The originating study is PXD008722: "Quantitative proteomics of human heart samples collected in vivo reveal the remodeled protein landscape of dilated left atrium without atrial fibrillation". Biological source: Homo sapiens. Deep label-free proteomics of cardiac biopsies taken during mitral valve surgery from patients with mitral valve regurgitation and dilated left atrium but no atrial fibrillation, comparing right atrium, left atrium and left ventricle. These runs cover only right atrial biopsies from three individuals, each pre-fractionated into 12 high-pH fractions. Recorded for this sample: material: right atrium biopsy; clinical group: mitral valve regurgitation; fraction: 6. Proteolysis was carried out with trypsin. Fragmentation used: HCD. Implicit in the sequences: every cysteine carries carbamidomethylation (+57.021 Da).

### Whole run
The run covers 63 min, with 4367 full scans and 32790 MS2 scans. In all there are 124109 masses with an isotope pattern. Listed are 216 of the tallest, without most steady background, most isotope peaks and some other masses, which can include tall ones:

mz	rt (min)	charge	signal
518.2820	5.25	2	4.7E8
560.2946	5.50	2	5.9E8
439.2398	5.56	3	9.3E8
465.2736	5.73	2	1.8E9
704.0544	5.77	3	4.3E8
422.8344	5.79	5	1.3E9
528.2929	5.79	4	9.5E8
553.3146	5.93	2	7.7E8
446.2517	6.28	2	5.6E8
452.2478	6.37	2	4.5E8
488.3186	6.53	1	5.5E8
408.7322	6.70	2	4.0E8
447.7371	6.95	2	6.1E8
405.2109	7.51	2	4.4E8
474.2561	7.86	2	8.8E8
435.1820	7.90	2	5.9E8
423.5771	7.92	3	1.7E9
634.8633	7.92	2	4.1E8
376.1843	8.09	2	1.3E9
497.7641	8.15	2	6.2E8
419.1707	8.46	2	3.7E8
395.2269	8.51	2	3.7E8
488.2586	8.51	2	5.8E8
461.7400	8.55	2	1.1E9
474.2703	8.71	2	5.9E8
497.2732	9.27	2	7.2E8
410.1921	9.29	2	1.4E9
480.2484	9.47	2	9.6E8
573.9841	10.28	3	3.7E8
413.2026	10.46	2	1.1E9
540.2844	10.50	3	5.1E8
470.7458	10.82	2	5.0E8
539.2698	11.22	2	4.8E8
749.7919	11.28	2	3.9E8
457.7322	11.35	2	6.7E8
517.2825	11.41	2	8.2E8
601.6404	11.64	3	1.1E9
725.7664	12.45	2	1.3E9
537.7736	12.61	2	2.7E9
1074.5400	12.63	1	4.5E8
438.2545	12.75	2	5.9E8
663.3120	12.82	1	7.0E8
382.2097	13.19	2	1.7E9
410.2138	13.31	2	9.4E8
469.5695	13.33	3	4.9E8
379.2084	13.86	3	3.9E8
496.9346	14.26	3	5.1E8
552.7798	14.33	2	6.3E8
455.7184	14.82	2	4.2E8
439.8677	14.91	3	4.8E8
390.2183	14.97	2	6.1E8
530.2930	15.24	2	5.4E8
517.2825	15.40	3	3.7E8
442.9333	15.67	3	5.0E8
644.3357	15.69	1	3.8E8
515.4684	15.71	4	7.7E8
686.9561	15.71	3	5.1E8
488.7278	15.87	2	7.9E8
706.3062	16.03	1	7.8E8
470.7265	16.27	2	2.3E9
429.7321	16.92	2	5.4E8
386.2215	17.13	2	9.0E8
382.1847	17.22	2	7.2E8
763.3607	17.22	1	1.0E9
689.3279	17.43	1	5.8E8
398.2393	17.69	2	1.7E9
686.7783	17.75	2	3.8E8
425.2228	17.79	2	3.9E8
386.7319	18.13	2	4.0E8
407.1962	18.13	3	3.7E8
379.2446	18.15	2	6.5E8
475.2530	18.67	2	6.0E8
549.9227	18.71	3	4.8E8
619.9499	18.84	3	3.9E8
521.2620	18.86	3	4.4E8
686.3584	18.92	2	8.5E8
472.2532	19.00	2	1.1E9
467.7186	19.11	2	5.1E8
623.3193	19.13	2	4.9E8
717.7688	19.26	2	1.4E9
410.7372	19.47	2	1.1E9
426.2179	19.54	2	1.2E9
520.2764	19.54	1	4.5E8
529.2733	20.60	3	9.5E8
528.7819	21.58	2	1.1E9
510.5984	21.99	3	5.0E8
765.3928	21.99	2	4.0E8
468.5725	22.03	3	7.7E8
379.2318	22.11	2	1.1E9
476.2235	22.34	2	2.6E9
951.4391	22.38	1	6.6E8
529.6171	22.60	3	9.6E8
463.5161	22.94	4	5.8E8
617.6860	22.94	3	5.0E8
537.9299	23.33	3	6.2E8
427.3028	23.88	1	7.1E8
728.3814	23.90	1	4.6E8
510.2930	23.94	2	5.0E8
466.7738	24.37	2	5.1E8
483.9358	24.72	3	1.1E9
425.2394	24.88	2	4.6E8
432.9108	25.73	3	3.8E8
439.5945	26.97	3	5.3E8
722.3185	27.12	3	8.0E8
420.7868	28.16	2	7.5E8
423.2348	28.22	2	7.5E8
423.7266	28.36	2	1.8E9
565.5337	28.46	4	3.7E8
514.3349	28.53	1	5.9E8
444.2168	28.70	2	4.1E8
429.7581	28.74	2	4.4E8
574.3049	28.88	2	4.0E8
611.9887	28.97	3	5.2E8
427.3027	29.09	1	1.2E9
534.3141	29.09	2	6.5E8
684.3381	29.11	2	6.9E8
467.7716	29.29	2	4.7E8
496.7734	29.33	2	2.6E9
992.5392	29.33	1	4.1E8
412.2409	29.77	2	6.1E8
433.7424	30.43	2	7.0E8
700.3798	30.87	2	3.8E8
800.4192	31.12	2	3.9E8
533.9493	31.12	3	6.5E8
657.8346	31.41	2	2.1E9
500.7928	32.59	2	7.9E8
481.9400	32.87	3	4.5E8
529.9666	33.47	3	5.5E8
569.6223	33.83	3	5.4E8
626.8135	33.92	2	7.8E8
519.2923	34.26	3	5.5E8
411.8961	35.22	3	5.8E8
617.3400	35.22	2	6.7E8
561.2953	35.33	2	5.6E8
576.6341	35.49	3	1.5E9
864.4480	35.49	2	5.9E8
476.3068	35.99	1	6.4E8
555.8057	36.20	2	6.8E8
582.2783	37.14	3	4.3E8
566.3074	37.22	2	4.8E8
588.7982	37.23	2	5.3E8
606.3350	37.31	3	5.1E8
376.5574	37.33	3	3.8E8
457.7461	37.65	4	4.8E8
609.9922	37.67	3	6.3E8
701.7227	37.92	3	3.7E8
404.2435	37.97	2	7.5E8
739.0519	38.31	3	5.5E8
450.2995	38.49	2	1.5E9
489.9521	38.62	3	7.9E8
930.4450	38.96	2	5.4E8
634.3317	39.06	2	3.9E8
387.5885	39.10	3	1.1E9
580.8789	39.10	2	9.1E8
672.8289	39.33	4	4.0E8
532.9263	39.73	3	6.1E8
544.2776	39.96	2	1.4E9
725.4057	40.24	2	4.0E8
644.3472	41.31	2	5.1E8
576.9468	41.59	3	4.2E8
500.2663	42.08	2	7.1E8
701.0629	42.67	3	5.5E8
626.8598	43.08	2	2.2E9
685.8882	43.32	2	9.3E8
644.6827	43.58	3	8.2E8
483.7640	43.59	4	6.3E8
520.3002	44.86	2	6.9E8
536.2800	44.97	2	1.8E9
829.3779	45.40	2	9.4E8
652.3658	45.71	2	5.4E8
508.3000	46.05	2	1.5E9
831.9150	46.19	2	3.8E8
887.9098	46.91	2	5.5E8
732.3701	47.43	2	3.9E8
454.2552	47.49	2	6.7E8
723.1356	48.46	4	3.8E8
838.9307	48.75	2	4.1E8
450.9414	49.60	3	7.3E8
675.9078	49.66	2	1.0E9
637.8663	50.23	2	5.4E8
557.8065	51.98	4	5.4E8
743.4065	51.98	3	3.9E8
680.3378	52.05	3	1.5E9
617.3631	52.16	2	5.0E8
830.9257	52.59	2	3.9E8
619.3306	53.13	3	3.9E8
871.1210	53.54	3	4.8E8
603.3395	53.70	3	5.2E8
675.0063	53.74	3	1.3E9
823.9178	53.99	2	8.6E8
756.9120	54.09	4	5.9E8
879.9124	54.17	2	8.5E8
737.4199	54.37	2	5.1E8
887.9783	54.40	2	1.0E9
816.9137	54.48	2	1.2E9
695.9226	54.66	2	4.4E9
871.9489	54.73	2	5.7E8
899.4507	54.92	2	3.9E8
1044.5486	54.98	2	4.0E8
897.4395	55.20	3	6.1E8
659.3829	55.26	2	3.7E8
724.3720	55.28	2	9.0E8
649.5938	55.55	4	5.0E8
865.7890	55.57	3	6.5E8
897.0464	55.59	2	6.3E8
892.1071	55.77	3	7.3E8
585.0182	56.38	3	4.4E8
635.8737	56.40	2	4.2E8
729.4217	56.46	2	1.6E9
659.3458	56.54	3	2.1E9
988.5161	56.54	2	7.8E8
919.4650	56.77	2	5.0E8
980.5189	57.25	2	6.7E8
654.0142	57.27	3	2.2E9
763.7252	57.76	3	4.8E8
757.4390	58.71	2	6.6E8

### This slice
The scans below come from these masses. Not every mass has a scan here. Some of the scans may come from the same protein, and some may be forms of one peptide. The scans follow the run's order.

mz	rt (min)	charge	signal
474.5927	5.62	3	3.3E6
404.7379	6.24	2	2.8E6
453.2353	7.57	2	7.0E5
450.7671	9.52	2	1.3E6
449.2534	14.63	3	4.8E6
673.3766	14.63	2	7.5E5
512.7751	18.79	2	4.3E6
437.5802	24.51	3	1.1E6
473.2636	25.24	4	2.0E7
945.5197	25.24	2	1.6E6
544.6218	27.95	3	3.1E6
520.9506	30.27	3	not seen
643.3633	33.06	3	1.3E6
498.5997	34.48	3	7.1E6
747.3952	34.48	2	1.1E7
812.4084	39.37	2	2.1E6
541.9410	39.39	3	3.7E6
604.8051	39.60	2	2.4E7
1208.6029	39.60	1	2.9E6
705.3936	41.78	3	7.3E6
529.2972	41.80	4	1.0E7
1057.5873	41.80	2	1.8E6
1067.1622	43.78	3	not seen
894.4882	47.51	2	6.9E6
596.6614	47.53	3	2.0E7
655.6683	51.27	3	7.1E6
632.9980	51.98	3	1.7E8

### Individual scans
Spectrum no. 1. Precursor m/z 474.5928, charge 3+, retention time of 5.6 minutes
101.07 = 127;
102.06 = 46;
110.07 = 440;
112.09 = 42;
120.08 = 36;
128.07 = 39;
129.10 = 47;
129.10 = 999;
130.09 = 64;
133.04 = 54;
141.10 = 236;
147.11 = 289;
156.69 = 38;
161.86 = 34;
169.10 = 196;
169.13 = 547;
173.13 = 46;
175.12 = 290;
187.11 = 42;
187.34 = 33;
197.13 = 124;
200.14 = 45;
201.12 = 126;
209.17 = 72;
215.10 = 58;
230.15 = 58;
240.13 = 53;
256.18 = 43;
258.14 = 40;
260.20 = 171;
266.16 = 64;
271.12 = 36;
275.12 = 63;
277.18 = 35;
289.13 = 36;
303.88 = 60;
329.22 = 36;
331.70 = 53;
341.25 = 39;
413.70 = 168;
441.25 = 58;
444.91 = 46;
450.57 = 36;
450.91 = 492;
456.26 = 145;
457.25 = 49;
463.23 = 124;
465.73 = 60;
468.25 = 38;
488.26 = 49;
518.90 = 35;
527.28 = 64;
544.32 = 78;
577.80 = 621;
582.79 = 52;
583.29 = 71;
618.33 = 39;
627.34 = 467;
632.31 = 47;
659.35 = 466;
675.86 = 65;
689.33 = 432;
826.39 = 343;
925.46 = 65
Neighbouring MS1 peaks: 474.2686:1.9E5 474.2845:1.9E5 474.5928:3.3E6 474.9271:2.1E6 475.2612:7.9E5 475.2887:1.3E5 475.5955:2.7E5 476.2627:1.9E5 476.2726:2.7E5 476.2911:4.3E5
Annotation:
y1+ +R: 175.12
y5+: 488.26
y7+ +GS: 632.31
y8+ +G: 689.33
y9+ +H: 826.39
y9++: 413.70
y10+ +V: 925.46
y10++: 463.23
y11++ +K: 527.28
y12++ +T: 577.80
y13++ +V: 627.34
y14++ +P: 675.86
y14+++: 450.91
b2+ +AP: 169.10
y13-H2O++: 618.33
a2+: 141.10
int PV-CO: 169.13
int VT-CO: 173.13
int PV: 197.13
int VT: 201.12
int TK: 230.15
int VTK: 329.22
imm Q: 101.07
imm H: 110.07
imm R-NH3: 112.09
Proposed peptide: APVTKVHGGSGGAQR, confident, 99%
From: Isoform 2 of PDZ and LIM domain protein 3 (PDLIM3, Q53GG5-2) (or a close relative)

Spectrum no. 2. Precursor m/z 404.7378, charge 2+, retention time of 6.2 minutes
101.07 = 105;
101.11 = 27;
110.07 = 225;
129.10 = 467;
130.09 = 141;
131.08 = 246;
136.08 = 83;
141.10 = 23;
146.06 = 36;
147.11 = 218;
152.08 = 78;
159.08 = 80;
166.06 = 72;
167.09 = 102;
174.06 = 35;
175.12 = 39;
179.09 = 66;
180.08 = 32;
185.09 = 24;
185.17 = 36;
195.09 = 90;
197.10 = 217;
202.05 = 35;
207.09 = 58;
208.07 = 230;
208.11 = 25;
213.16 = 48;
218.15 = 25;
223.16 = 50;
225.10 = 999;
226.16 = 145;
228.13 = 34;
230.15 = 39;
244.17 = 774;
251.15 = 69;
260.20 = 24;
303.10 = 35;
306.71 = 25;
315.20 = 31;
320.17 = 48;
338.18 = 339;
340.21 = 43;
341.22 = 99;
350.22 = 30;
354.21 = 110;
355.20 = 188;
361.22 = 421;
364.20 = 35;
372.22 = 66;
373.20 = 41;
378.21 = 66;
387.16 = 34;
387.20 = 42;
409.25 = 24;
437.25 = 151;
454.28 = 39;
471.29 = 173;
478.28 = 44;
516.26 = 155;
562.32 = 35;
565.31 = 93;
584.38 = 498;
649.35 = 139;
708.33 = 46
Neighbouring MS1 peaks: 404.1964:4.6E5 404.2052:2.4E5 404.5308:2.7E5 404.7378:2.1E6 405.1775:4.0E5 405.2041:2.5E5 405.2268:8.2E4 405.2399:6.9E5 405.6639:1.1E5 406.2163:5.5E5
Annotation:
y1+ +K: 147.11
y2+ +P: 244.17
y3+ +Q: 372.22
y4+ +V: 471.29
y5+ +L: 584.38
y6++ +H: 361.22
b2+ +SH: 225.10
b3+ +L: 338.18
b4+ +V: 437.25
b5+ +Q: 565.31
y1-H2O+: 129.10
y1-NH3+: 130.09
y2-H2O+: 226.16
y3-H2O+: 354.21
y3-NH3+: 355.20
b2-H2O+: 207.09
b3-H2O+: 320.17
a2+: 197.10
a4+: 409.25
int LV-CO: 185.17
int LV: 213.16
int HL-CO: 223.16
int VQ: 228.13
int HL: 251.15
int LVQ: 341.22
int HLV: 350.22
int HLVQ: 478.28
imm Q: 101.07
imm K: 101.11
imm H: 110.07
Proposed peptide: SHLVQPK, confident, 99%
From: Golgin subfamily A member 4 (GOLGA4, Q13439)

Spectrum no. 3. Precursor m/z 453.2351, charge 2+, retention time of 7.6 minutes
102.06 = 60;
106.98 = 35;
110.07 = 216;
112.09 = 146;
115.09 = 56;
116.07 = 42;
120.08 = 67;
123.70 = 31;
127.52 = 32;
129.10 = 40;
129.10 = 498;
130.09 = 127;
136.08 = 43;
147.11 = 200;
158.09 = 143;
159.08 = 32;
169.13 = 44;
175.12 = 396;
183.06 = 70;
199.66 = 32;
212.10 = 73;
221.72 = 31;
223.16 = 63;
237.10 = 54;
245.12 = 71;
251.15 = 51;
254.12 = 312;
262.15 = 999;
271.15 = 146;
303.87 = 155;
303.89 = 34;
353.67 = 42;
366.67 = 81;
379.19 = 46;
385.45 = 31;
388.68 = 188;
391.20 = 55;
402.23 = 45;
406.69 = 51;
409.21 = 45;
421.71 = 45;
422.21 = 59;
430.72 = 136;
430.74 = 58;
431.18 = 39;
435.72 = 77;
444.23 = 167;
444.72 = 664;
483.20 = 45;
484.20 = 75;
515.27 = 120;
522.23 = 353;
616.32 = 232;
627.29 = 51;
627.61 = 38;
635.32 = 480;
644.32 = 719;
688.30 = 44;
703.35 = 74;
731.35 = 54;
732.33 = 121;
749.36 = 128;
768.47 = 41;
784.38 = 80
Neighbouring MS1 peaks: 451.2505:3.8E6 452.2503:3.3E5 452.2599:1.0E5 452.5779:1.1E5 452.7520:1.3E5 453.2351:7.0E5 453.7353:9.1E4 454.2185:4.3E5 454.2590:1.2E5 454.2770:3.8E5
Annotation:
y1+ +R: 175.12
y2+ +S: 262.15
y3+ +E: 391.20
y4+ +M: 522.23
y5+ +L: 635.32
b2+ +NR: 271.15
b4+ +LM: 515.27
b5+ +E: 644.32
b6+ +S: 731.35
y1-NH3+: 158.09
y2-NH3+: 245.12
b2-NH3+: 254.12
b5-NH3+: 627.29
a5+: 616.32
a6+: 703.35
precursor-H2O++: 444.23
precursor-NH3++: 444.72
imm E: 102.06
imm R-NH3: 112.09
Proposed peptide: NRLMESR, confident, 99%
From: Pleckstrin homology-like domain family B member 1 (PHLDB1, Q86UU1)

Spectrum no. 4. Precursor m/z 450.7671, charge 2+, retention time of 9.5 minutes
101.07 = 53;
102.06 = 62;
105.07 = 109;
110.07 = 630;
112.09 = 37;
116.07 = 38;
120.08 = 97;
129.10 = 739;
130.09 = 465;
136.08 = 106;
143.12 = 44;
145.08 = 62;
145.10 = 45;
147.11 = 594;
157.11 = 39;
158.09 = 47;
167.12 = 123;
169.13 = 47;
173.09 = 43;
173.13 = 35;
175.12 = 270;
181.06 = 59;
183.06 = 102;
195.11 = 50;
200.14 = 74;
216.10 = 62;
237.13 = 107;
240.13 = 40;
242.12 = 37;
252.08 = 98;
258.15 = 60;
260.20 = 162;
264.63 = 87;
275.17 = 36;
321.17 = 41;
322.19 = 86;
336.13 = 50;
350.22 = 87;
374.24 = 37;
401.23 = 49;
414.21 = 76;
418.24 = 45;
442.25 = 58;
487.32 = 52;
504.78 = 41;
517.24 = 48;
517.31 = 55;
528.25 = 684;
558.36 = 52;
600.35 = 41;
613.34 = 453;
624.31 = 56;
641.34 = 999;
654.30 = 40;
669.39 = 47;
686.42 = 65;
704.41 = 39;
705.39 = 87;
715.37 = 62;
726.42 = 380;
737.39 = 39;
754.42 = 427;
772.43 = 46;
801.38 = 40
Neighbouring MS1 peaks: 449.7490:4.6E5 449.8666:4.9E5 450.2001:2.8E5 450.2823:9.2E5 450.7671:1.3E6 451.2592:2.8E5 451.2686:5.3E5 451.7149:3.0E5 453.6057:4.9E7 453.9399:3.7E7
Annotation:
y1+ +K: 147.11
y2+ +L: 260.20
y4+ +NL: 487.32
b3+ +RQE: 414.21
b4+ +N: 528.25
b4++: 264.63
b5+ +L: 641.34
b5++: 321.17
b6+ +L: 754.42
y1-H2O+: 129.10
y1-NH3+: 130.09
b5-NH3+: 624.31
b6-NH3+: 737.39
a5+: 613.34
a6+: 726.42
precursor-NH3++: 442.25
imm Q: 101.07
imm E: 102.06
imm R-NH3: 112.09
Proposed peptide: RQENLLK, probable, 90%
From: Golgin subfamily A member 4 (GOLGA4, Q13439)

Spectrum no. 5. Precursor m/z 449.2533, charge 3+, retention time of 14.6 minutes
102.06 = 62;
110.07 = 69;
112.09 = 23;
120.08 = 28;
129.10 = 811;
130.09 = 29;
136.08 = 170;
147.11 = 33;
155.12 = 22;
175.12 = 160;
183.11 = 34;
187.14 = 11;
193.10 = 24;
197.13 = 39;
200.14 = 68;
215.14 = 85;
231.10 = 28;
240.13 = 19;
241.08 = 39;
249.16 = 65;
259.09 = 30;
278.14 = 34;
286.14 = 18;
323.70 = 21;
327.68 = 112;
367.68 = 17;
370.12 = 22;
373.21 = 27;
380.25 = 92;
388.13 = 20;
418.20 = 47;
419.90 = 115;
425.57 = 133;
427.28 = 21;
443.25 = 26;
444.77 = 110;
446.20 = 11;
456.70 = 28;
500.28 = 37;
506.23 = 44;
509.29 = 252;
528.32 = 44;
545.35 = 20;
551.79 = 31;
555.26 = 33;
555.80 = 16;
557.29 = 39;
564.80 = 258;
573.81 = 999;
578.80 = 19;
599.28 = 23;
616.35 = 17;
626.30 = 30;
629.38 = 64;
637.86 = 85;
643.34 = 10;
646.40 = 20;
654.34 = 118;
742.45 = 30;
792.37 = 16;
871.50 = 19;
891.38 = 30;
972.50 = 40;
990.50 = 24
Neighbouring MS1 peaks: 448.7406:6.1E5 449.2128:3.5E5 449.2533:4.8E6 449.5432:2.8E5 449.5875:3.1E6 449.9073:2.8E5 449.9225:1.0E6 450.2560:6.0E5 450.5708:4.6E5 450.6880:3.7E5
Annotation:
y1+ +R: 175.12
y4+ +TLR: 545.35
y5+ +T: 646.40
y5++: 323.70
y6++ +L: 380.25
y7++ +E: 444.77
y8++ +E: 509.29
y9++ +E: 573.81
y10++ +K: 637.86
y10+++: 425.57
b2+ +AK: 200.14
y3-NH3+: 427.28
y4-NH3+: 528.32
y5-NH3+: 629.38
y6-NH3+: 742.45
y7-NH3+: 871.50
y8-H2O++: 500.28
y9-H2O++: 564.80
b2-NH3+: 183.11
precursor-H2O+++: 443.25
int LT-CO: 187.14
int LT-H2O: 197.13
int LT: 215.14
int EE-CO: 231.10
int EE-H2O: 241.08
int EE: 259.09
int EEE-H2O: 370.12
int EEE: 388.13
imm E: 102.06
imm R-NH3: 112.09
Proposed peptide: AKEEELTTLRR, confident, 99%
From: Unconventional myosin-XVIIIb (MYO18B, Q8IUG5)

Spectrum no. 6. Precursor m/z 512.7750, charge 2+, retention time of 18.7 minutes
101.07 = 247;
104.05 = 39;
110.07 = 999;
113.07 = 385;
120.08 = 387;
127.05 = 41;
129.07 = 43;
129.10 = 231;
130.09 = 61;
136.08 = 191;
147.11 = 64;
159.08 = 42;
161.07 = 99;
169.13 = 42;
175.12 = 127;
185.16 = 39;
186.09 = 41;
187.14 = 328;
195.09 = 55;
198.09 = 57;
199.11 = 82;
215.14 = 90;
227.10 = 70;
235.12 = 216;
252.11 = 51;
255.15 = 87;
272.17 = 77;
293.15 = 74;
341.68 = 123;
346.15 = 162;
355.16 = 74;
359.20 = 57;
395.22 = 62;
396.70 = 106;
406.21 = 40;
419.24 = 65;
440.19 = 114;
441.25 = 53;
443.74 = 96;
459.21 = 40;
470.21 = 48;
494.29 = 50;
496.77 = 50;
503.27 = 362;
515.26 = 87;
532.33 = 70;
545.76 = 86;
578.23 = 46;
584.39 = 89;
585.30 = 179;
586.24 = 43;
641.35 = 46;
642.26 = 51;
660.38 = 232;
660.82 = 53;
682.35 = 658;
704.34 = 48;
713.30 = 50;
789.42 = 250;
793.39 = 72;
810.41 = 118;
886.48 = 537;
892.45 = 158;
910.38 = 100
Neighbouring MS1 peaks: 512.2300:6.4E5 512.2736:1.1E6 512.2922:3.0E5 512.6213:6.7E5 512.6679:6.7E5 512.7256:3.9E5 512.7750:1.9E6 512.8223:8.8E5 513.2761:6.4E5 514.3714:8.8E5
Annotation:
y1+ +R: 175.12
y2+ +P: 272.17
y3+ +S: 359.20
y5+ +PE: 585.30
y5++: 293.15
y6+ +P: 682.35
y6++: 341.68
y7+ +Q: 810.41
b2+ +TL: 215.14
y2-NH3+: 255.15
y7-NH3+: 793.39
y7-H2O++: 396.70
a2+: 187.14
imm Q: 101.07
Proposed peptide: TLQPPESPR, confident, 99%
From: Pleckstrin homology-like domain family B member 1 (PHLDB1, Q86UU1)

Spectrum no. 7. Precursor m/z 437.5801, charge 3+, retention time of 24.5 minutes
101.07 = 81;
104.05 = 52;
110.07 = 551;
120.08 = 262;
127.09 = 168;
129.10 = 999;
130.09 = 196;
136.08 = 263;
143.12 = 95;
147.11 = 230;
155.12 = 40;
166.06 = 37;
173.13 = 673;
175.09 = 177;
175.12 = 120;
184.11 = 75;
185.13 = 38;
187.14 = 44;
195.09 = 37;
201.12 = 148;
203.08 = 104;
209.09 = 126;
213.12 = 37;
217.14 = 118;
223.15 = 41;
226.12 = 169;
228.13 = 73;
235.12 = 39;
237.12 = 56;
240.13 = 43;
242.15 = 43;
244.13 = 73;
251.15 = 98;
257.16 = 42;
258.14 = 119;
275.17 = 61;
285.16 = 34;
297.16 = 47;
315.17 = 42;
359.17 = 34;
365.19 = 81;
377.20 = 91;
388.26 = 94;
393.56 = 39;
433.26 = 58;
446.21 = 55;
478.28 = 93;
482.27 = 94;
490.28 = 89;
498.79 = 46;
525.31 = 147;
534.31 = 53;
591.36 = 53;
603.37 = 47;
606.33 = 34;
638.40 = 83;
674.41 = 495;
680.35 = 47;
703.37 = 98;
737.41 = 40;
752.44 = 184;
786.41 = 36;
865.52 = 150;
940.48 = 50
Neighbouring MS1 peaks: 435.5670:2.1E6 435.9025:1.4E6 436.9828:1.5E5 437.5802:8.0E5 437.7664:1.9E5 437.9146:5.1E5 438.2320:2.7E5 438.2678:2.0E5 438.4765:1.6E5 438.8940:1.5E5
Annotation:
y1+ +K: 147.11
y2+ +Q: 275.17
y3+ +I: 388.26
y4+ +H: 525.31
y5+ +L: 638.40
y6+ +N: 752.44
y7+ +I: 865.52
y7++: 433.26
y8++ +M: 498.79
y9++ +A: 534.31
b2+ +N[Deamidated]K: 244.13
b3+ +A: 315.17
b4+ +M: 446.21
b7+ +INL: 786.41
y1-H2O+: 129.10
y1-NH3+: 130.09
y2-H2O+: 257.16
y2-NH3+: 258.14
b2-H2O+: 226.12
b3-H2O+: 297.16
int MIN: 359.17
int NLH: 365.19
int INLH: 478.28
imm Q: 101.07
imm M: 104.05
imm H: 110.07
Proposed peptide: N[Deamidated]KAMINLHIQK, confident, 99%
From: CDGSH iron-sulfur domain-containing protein 1 (CISD1, Q9NZ45)

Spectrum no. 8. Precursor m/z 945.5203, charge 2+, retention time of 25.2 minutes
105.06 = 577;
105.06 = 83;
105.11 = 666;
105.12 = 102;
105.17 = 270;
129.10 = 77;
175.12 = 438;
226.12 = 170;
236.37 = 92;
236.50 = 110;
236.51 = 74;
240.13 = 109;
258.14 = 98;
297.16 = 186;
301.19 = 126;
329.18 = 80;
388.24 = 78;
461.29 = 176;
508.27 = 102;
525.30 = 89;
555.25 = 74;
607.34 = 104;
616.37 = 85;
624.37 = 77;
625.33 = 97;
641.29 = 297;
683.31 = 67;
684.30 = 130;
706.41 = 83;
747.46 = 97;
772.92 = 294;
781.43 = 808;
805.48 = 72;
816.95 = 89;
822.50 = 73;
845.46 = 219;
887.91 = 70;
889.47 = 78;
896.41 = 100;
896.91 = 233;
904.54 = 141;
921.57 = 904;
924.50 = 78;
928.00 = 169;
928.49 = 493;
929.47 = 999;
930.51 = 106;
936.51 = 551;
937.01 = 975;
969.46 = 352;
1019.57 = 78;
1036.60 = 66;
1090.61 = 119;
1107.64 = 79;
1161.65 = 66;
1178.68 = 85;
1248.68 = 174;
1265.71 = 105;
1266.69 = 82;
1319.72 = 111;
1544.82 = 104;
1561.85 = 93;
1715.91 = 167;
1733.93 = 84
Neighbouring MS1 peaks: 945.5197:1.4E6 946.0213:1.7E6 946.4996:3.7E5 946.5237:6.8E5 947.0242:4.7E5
Annotation:
y1+ +R: 175.12
y3+ +GR: 388.24
y4+ +H: 525.30
y5+ +V: 624.37
y7+ +VV: 822.50
y8+ +V: 921.57
y9+ +D: 1036.60
y10+ +A: 1107.64
y11+ +A: 1178.68
y12+ +S: 1265.71
y15+ +PQA: 1561.85
y15++: 781.43
y16++ +A: 816.95
y17++ +G: 845.46
b3+ +LSG: 258.14
b4+ +A: 329.18
b7+ +PQA: 625.33
b11+: 969.46
b18+: 1715.91
y4-NH3+: 508.27
y5-NH3+: 607.34
y6-NH3+: 706.41
y7-NH3+: 805.48
y8-NH3+: 904.54
y9-NH3+: 1019.57
y10-NH3+: 1090.61
y11-NH3+: 1161.65
y13-NH3+: 1319.72
y15-NH3+: 1544.82
y15-NH3++: 772.92
b3-H2O+: 240.13
a4+: 301.19
precursor-H2O++: 936.51
precursor-NH3++: 937.01
int PQ: 226.12
int APQ: 297.16
Proposed peptide: LSGAPQASAADVVVVHGRR, confident, 99%
From: 3-ketoacyl-CoA thiolase, peroxisomal (ACAA1, P09110)

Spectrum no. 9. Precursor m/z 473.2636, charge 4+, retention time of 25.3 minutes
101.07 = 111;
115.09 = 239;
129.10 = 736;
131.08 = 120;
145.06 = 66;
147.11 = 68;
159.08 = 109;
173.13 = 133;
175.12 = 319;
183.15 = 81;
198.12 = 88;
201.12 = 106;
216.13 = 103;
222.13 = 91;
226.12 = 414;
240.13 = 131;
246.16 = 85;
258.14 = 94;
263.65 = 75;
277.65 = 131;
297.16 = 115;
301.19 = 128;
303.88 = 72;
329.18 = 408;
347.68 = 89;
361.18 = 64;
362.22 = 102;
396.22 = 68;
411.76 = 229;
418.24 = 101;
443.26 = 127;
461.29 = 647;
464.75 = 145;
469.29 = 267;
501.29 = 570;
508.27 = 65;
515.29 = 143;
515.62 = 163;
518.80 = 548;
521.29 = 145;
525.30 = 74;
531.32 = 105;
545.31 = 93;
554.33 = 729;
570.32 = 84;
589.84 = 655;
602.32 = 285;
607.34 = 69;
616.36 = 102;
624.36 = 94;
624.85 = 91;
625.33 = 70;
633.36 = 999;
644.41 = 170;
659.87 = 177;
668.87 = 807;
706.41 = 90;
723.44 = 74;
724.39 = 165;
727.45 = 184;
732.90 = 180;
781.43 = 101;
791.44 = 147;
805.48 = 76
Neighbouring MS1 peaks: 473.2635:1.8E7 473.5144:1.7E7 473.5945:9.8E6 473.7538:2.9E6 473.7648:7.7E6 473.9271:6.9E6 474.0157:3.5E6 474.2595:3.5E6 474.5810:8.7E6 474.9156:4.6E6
Same neutral mass as scan 8, at another charge and at about the same time. Shared peaks include that scan's b3+, b4+, b7+, y1+, y4+, y5+ and y15++.
Annotation:
y1+ +R: 175.12
y4+ +HGR: 525.30
y5+ +V: 624.36
y6+ +V: 723.44
y6++: 362.22
y7++ +V: 411.76
y8++ +V: 461.29
y9++ +D: 518.80
y10++ +A: 554.33
y11++ +A: 589.84
y12++ +S: 633.36
y13++ +A: 668.87
y14++ +Q: 732.90
y15++ +P: 781.43
y15+++: 521.29
b2+ +LS: 201.12
b3+ +G: 258.14
b4+ +A: 329.18
b7+ +PQA: 625.33
y4-NH3+: 508.27
y5-NH3+: 607.34
y6-NH3+: 706.41
y7-NH3+: 805.48
y12-NH3++: 624.85
y13-H2O++: 659.87
y14-NH3++: 724.39
b3-H2O+: 240.13
a2+: 173.13
a4+: 301.19
int AS-CO: 131.08
int SG: 145.06
int AS: 159.08
int PQ-CO: 198.12
int PQ: 226.12
int APQ: 297.16
imm Q: 101.07
Proposed peptide: LSGAPQASAADVVVVHGRR, confident, 99%
From: 3-ketoacyl-CoA thiolase, peroxisomal (ACAA1, P09110)

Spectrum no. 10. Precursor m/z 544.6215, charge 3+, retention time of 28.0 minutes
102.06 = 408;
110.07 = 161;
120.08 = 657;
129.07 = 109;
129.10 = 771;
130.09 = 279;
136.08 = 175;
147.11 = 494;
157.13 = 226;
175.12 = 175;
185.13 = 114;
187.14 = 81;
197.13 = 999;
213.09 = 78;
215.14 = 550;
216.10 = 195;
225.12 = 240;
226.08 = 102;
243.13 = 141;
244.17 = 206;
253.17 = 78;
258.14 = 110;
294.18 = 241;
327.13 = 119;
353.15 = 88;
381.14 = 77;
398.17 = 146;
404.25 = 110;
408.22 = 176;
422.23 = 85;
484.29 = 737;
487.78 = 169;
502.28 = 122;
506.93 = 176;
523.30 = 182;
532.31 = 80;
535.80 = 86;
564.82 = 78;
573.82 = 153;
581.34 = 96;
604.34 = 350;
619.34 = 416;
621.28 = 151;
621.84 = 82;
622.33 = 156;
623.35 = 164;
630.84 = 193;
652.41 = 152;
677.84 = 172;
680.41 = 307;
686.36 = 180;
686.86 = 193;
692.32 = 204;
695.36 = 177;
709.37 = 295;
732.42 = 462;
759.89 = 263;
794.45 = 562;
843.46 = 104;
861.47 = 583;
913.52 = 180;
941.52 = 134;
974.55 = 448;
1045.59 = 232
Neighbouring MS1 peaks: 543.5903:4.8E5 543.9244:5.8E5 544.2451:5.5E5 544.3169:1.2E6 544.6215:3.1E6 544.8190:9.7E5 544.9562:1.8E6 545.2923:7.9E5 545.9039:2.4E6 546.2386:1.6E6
Annotation:
y1+ +K: 147.11
y3+ +KE: 404.25
y4+ +Q: 532.31
y5+ +S: 619.34
y6+ +L: 732.42
y7+ +E: 861.47
y8+ +L: 974.55
y8++: 487.78
y9+ +A: 1045.59
y9++: 523.30
y10++ +T: 573.82
y11++ +N: 630.84
y12++ +E: 695.36
b2+ +EL: 243.13
y1-H2O+: 129.10
y1-NH3+: 130.09
y2-H2O+: 258.14
y7-H2O+: 843.46
y7-H2O++: 422.23
y10-H2O++: 564.82
y11-H2O++: 621.84
y11-NH3++: 622.33
y12-H2O++: 686.36
y12-NH3++: 686.86
b2-H2O+: 225.12
a1+: 102.06
a2+: 215.14
int AL-CO: 157.13
int AL: 185.13
int NT: 216.10
Proposed peptide: ELENTALELSQKEK, confident, 99%
From: Golgin subfamily A member 4 (GOLGA4, Q13439)

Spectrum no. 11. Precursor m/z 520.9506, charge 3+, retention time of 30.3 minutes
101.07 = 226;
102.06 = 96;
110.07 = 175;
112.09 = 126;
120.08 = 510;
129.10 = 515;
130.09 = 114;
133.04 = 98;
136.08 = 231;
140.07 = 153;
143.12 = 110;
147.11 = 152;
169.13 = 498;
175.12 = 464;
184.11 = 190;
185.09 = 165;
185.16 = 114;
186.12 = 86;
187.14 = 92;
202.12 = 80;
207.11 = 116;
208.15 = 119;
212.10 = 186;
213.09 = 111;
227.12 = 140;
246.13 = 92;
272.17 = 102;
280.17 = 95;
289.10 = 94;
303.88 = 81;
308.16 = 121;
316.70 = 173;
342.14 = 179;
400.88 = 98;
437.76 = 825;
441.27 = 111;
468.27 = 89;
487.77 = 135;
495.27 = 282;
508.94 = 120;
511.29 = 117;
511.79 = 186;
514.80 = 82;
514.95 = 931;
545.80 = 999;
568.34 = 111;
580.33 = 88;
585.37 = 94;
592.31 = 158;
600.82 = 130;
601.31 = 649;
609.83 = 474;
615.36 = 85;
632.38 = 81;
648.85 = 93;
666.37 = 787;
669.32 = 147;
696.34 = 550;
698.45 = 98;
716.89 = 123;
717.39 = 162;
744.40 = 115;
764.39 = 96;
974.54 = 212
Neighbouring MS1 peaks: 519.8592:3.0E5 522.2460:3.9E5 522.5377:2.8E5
Annotation:
y1+ +R: 175.12
y5+: 632.38
y5++: 316.70
y7++ +LE: 437.76
y8++ +D: 495.27
y9++ +T: 545.80
y10++ +Q: 609.83
y11++ +L: 666.37
y12++ +T: 716.89
y5-NH3+: 615.36
y6-NH3+: 744.40
y10-H2O++: 600.82
y10-NH3++: 601.31
b2-H2O+: 212.10
b2-NH3+: 213.09
b6-H2O+: 669.32
a1+: 101.07
a2+: 202.12
precursor-H2O+++: 514.95
imm E: 102.06
imm R-NH3: 112.09
y12++ M+1: 717.39
Proposed peptide: QTLQTDLETSIRR, confident, 99%
From: Unconventional myosin-XVIIIb (MYO18B, Q8IUG5)

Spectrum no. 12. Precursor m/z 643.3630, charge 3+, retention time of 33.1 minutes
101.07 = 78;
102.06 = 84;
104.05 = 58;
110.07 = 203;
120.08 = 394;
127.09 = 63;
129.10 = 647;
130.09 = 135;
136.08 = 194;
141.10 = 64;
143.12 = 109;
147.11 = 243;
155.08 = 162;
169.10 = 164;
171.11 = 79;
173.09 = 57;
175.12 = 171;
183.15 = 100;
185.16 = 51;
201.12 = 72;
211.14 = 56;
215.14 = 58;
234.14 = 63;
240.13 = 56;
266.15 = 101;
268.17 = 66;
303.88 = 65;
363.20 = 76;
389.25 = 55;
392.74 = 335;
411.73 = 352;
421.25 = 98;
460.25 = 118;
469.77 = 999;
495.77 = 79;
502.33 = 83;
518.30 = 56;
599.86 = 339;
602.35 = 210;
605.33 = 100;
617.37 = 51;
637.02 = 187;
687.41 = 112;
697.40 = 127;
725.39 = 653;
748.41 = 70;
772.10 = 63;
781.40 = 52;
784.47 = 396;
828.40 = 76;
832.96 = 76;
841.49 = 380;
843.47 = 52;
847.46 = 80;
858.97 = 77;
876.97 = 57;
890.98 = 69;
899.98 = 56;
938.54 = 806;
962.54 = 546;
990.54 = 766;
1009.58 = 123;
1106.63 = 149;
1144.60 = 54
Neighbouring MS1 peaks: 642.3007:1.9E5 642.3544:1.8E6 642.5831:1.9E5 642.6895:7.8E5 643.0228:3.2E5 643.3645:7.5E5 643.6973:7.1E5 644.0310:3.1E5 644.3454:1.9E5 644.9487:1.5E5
Annotation:
y1+ +R: 175.12
y3+ +TL: 389.25
y4+ +L: 502.33
y6+ +GQ: 687.41
y7+ +P: 784.47
y7++: 392.74
y8+ +G: 841.49
y8++: 421.25
y9+ +P: 938.54
y9++: 469.77
y10+ +A: 1009.58
y11+ +P: 1106.63
y12++ +P: 602.35
y17++: 843.47
b7+: 725.39
b7++: 363.20
b8++ +P: 411.73
b9++ +P: 460.25
b10+ +A: 990.54
b10++: 495.77
b12+ +PG: 1144.60
a2+: 215.14
a7+: 697.40
a10+: 962.54
int PG-CO: 127.09
int PA-CO: 141.10
int PG: 155.08
int PA: 169.10
int PAA: 240.13
int APP: 266.15
imm Q: 101.07
Proposed peptide: LQ[Deamidated]SRPAAPPAPGPGQLTLR, confident, 98%
From: Synaptic vesicle membrane protein VAT-1 homolog (VAT1, Q99536)

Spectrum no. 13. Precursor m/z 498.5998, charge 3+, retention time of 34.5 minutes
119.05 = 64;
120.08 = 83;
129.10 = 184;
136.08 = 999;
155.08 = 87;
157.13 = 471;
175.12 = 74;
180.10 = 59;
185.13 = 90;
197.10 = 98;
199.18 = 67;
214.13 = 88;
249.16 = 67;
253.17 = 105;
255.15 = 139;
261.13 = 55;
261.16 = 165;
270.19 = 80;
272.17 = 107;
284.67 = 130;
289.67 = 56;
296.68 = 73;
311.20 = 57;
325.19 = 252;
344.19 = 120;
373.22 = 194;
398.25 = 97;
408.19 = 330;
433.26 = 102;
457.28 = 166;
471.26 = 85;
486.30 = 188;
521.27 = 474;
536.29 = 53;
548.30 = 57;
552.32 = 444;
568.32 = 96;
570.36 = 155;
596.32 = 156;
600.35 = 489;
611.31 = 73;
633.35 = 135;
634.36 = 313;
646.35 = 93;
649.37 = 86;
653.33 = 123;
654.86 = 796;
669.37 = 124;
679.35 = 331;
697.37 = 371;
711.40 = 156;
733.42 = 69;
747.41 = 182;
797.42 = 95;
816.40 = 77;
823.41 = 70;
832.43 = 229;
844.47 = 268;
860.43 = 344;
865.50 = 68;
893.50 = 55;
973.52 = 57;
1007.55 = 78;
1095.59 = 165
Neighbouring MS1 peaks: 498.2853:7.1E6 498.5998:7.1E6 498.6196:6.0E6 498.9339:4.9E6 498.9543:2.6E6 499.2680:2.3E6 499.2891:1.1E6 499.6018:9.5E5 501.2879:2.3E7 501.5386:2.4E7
Annotation:
y2+ +NK: 261.16
y3+ +M[Oxidation]: 408.19
y4+ +I: 521.27
y5+ +L: 634.36
y6+ +Y: 797.42
b2+ +IR: 270.19
b3+ +Y: 433.26
b4+ +Y: 596.32
b5+ +T: 697.37
b6+ +Y: 860.43
b7+ +L: 973.52
y1-H2O+: 129.10
y3-CH4SO+: 344.19
y4-CH4SO+: 457.28
y5-CH4SO+: 570.36
y6-CH4SO+: 733.42
b2-NH3+: 253.17
b5-H2O+: 679.35
a4+: 568.32
a5+: 669.37
a6+: 832.43
imm Y: 136.08
Proposed peptide: IRYYTYLIM[Oxidation]NK, confident, 99%
From: Complement C3 (C3, P01024)
Probably co-isolated: ALGRPGPPFNITPR, charge 3, m/z 498.29; its peaks: y1+ 175.12, b2+ 185.13, y2+ 272.17, y3+ 373.22, b4+ 398.25, y4+ 486.30, b6+ 552.32, y5+ 600.35, b7+ 649.37, y6+ 747.41, y7+ 844.47, b9+ 893.50, y10+ 1095.59

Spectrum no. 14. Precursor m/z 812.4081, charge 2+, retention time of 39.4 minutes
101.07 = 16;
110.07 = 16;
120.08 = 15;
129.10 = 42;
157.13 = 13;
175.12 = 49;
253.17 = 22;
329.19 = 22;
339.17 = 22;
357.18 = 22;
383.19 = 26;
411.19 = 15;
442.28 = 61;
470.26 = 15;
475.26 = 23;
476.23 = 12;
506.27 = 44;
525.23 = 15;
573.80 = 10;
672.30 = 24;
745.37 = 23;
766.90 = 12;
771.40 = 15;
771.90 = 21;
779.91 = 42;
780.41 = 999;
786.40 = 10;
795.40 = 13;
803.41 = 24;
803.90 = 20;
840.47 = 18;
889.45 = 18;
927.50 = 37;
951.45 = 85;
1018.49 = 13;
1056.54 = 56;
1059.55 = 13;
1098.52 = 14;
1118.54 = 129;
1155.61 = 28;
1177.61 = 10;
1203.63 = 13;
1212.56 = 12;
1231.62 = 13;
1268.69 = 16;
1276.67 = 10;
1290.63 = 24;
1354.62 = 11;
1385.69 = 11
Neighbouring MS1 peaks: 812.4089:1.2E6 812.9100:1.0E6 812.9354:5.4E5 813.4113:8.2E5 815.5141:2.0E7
Annotation:
y1+ +R: 175.12
y4+ +LM[Oxidation]A: 506.27
y12+: 1354.62
b10+: 1118.54
b11+ +L: 1231.62
y3-CH4SO+: 329.19
y4-CH4SO+: 442.28
y8-CH4SO+: 889.45
y10-CH4SO+: 1059.55
y12-CH4SO+: 1290.63
b2-NH3+: 253.17
b13-CH4SO+: 1385.69
a11+: 1203.63
precursor-CH4SO++: 780.41
precursor-H2O++: 803.41
precursor-NH3++: 803.90
imm F: 120.08
Proposed peptide: LRACGLNFADLM[Oxidation]AR, probable, 90%
From: Synaptic vesicle membrane protein VAT-1 homolog (VAT1, Q99536)

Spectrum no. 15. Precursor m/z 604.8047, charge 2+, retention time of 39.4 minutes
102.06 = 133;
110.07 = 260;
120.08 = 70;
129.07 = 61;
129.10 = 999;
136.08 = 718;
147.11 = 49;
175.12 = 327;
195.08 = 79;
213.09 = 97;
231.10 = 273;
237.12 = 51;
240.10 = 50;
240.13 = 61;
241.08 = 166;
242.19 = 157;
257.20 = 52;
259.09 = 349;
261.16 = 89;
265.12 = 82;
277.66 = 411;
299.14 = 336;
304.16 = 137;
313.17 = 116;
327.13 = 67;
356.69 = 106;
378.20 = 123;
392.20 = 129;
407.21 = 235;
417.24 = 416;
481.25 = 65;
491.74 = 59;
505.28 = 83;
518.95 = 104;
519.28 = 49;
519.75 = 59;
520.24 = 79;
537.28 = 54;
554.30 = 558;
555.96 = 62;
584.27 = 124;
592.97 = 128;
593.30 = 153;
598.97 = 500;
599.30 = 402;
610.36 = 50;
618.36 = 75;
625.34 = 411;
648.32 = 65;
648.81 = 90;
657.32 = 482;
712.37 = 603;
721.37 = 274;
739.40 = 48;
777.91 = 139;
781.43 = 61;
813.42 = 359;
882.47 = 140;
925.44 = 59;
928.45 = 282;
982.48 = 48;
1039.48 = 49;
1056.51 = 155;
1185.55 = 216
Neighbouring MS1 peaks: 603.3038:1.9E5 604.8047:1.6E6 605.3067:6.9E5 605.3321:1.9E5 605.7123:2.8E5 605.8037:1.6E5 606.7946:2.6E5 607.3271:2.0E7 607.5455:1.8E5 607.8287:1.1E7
Annotation:
y1+ +K: 147.11
y2+ +N: 261.16
y3+ +M: 392.20
y4+ +I: 505.28
y5+ +L: 618.36
y6+ +Y: 781.43
y7+ +T: 882.47
b2+ +YY: 327.13
y1-H2O+: 129.10
a2+: 299.14
imm Y: 136.08
Proposed peptide: YYTYLIMNK, probable, 90%
From: Complement C3 (C3, P01024)

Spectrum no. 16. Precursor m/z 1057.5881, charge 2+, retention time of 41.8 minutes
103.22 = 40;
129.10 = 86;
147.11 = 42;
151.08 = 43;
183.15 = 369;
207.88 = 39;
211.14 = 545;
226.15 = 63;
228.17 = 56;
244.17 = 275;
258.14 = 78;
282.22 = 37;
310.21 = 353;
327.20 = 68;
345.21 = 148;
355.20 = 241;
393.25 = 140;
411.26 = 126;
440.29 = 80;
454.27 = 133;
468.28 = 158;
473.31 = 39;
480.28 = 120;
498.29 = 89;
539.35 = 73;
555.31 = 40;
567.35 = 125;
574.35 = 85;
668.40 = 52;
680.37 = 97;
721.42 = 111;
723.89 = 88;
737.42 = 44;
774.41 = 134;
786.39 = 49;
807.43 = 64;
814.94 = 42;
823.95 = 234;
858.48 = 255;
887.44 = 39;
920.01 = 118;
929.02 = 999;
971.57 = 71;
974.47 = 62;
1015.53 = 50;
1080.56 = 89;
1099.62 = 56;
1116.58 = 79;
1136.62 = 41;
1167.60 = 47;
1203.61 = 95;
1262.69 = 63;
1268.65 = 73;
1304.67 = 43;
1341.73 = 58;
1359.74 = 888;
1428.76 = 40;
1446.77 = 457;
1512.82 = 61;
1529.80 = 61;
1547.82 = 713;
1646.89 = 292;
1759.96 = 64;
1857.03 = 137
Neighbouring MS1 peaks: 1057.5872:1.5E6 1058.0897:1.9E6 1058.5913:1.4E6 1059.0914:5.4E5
Annotation:
y1+ +K: 147.11
y2+ +P: 244.17
y3+ +T: 345.21
y4+ +K: 473.31
y5+ +T: 574.35
y6+ +F: 721.42
y7+ +H: 858.48
y8+ +I: 971.57
y9+ +Q: 1099.62
y10+ +Y: 1262.69
y11+ +P: 1359.74
y11++: 680.37
y12+ +S: 1446.77
y12++: 723.89
y13+ +T: 1547.82
y13++: 774.41
y14+ +V: 1646.89
y14++: 823.95
y15+ +I: 1759.96
y16+ +P: 1857.03
y16++: 929.02
b3+ +SGI: 258.14
b4+ +P: 355.20
b5+ +I: 468.28
b6+ +V: 567.35
b7+ +T: 668.40
y1-H2O+: 129.10
y2-H2O+: 226.15
y3-H2O+: 327.20
y11-H2O+: 1341.73
y12-H2O+: 1428.76
y13-H2O+: 1529.80
y14-H2O++: 814.94
y16-H2O++: 920.01
b8-H2O+: 737.42
a5+: 440.29
a6+: 539.35
int IP-CO: 183.15
int IP: 211.14
int PIV: 310.21
int PIVT: 411.26
int PIVTS: 498.29
int PYQIHF: 786.39
Proposed peptide: SGIPIVTSPYQIHFTKTPK, confident, 99%
From: Complement C3 (C3, P01024)

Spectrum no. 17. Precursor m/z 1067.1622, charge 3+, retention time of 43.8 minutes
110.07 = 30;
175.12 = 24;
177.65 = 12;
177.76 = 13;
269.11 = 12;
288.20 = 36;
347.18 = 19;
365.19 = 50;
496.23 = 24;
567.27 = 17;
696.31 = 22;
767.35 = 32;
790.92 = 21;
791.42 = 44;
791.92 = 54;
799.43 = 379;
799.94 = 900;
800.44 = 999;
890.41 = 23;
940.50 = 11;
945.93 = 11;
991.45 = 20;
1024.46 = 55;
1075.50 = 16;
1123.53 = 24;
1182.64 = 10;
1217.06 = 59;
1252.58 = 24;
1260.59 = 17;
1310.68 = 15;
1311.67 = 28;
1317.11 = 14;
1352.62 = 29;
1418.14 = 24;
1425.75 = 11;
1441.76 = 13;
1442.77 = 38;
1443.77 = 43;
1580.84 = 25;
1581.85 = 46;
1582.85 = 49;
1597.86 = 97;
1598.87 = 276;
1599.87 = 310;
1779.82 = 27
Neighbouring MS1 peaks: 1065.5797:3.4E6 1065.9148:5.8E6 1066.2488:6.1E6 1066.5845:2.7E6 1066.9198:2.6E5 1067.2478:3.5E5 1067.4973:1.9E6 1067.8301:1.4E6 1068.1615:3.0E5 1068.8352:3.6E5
Annotation:
y1+ +R: 175.12
y9+: 1024.46
y10+ +V: 1123.53
y11+ +H: 1260.59
y16+: 1779.82
y16++: 890.41
y19++ +LEQ: 1075.50
y22++ +PAD: 1217.06
y23++ +A: 1252.58
y24++ +E: 1317.11
y25++ +A: 1352.62
y26++ +M: 1418.14
y27+++ +H: 991.45
b3+ +NLH: 365.19
b4+ +M: 496.23
b5+ +A: 567.27
b6+ +E: 696.31
b7+ +A: 767.35
y17-NH3++: 945.93
b3-H2O+: 347.18
imm H: 110.07
Proposed peptide: NLHMAEAPADLEQPTSSFHVGTCFANAQR, probable, 90%
From: Laminin subunit alpha-2 (LAMA2, P24043)

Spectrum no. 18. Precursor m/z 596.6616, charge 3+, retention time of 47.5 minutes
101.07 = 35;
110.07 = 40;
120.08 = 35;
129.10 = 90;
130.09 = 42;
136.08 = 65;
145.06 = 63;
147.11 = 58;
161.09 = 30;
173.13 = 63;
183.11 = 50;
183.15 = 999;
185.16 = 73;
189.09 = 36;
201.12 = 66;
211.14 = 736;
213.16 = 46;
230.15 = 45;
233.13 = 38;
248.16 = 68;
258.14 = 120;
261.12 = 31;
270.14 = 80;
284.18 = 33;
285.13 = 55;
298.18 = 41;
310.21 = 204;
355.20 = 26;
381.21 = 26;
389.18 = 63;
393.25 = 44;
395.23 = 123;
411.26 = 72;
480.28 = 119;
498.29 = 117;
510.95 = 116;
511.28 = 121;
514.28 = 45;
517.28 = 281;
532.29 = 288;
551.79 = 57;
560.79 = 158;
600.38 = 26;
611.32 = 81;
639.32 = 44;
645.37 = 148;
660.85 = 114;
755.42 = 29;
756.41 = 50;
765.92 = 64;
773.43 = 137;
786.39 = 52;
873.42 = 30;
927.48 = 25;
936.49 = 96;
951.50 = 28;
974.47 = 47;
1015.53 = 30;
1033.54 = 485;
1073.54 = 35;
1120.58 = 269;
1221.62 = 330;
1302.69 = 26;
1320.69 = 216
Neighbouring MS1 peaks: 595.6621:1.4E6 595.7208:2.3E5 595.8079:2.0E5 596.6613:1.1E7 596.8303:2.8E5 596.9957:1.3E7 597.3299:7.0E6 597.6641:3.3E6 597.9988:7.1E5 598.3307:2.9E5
Compared with scan 16, the neutral mass is about 326.20 Da lighter. Shared peaks include scan 16's b3+, b4+ and y1+. Shifted by that mass: that scan's y5+ to 248.16 (y2+ here), y6+ to 395.23 (y3+ here), y7+ to 532.29 (y4+ here), y8+ to 645.37 (y5+ here), y9+ to 773.43 (y6+ here).
Annotation:
y1+ +K: 147.11
y2+ +T: 248.16
y3+ +F: 395.23
y4+ +H: 532.29
y5+ +I: 645.37
y6+ +Q: 773.43
y7+ +Y: 936.49
y8+ +P: 1033.54
y8++: 517.28
y9+ +S: 1120.58
y9++: 560.79
y10+ +T: 1221.62
y10++: 611.32
y11+ +V: 1320.69
y11++: 660.85
y13++ +PI: 765.92
y13+++: 510.95
b2+ +SG: 145.06
b3+ +I: 258.14
b4+ +P: 355.20
y1-H2O+: 129.10
y1-NH3+: 130.09
y4-H2O+: 514.28
y6-NH3+: 756.41
y9-H2O++: 551.79
y11-H2O+: 1302.69
a3+: 230.15
int TS-CO: 161.09
int VT-CO: 173.13
int VT-H2O: 183.11
int IP-CO: 183.15
int IV-CO: 185.16
int TS: 189.09
int VT: 201.12
int IP: 211.14
int IV: 213.16
int PY-CO: 233.13
int PY: 261.12
int HF: 285.13
int PIV: 310.21
int PYQ: 389.18
int PIVT: 411.26
int PIVTS: 498.29
int PYQIH: 639.32
int PYQIHF: 786.39
imm Q: 101.07
imm H: 110.07
imm F: 120.08
imm Y: 136.08
y13+++ M+1: 511.28
Proposed peptide: SGIPIVTSPYQIHFTK, confident, 99%
From: Complement C3 (C3, P01024)

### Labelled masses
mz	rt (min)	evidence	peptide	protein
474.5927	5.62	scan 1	APVTKVHGGSGGAQR	PDLIM3 (or a close relative)
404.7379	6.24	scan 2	SHLVQPK	GOLGA4
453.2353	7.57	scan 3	NRLMESR	PHLDB1
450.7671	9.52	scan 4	RQENLLK	GOLGA4
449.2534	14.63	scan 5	AKEEELTTLRR	MYO18B
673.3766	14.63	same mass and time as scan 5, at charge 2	AKEEELTTLRR	MYO18B
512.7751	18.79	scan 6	TLQPPESPR	PHLDB1
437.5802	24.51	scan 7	N[Deamidated]KAMINLHIQK	CISD1
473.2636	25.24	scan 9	LSGAPQASAADVVVVHGRR	ACAA1
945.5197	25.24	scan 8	LSGAPQASAADVVVVHGRR	ACAA1
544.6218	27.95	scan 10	ELENTALELSQKEK	GOLGA4
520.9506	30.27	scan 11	QTLQTDLETSIRR	MYO18B
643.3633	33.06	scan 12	LQ[Deamidated]SRPAAPPAPGPGQLTLR	VAT1
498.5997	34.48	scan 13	IRYYTYLIM[Oxidation]NK	C3
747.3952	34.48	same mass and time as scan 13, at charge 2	IRYYTYLIM[Oxidation]NK	C3
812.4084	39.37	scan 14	LRACGLNFADLM[Oxidation]AR	VAT1
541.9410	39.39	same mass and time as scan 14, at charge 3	LRACGLNFADLM[Oxidation]AR	VAT1
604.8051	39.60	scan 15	YYTYLIMNK	C3
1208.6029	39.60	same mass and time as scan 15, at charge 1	YYTYLIMNK	C3
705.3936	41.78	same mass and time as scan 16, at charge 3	SGIPIVTSPYQIHFTKTPK	C3
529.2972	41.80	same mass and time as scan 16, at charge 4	SGIPIVTSPYQIHFTKTPK	C3
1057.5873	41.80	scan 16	SGIPIVTSPYQIHFTKTPK	C3
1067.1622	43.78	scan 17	NLHMAEAPADLEQPTSSFHVGTCFANAQR	LAMA2
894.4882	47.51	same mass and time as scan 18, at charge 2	SGIPIVTSPYQIHFTK	C3
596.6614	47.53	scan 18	SGIPIVTSPYQIHFTK	C3
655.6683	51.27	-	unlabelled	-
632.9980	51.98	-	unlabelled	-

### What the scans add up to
- Scans 2, 4 and 10: 3 peptides of Golgin subfamily A member 4 (GOLGA4, Q13439). These scans cover residues 290-296, 984-997 and 1910-1916 of its 2230 residues.
- Scans 3 and 6: 2 peptides of Pleckstrin homology-like domain family B member 1 (PHLDB1, Q86UU1). These scans cover residues 437-445 and 1163-1169 of its 1377 residues.
- Scans 5 and 11: 2 peptides of Unconventional myosin-XVIIIb (MYO18B, Q8IUG5). These scans cover residues 1406-1416 and 2064-2076 of its 2567 residues.
- Scans 12 and 14: 2 peptides of Synaptic vesicle membrane protein VAT-1 homolog (VAT1, Q99536). These scans cover residues 64-96 of its 393 residues.
- Scans 13, 15, 16 and 18: 4 peptides of Complement C3 (C3, P01024). These scans cover residues 344-362 and 487-497 of its 1663 residues.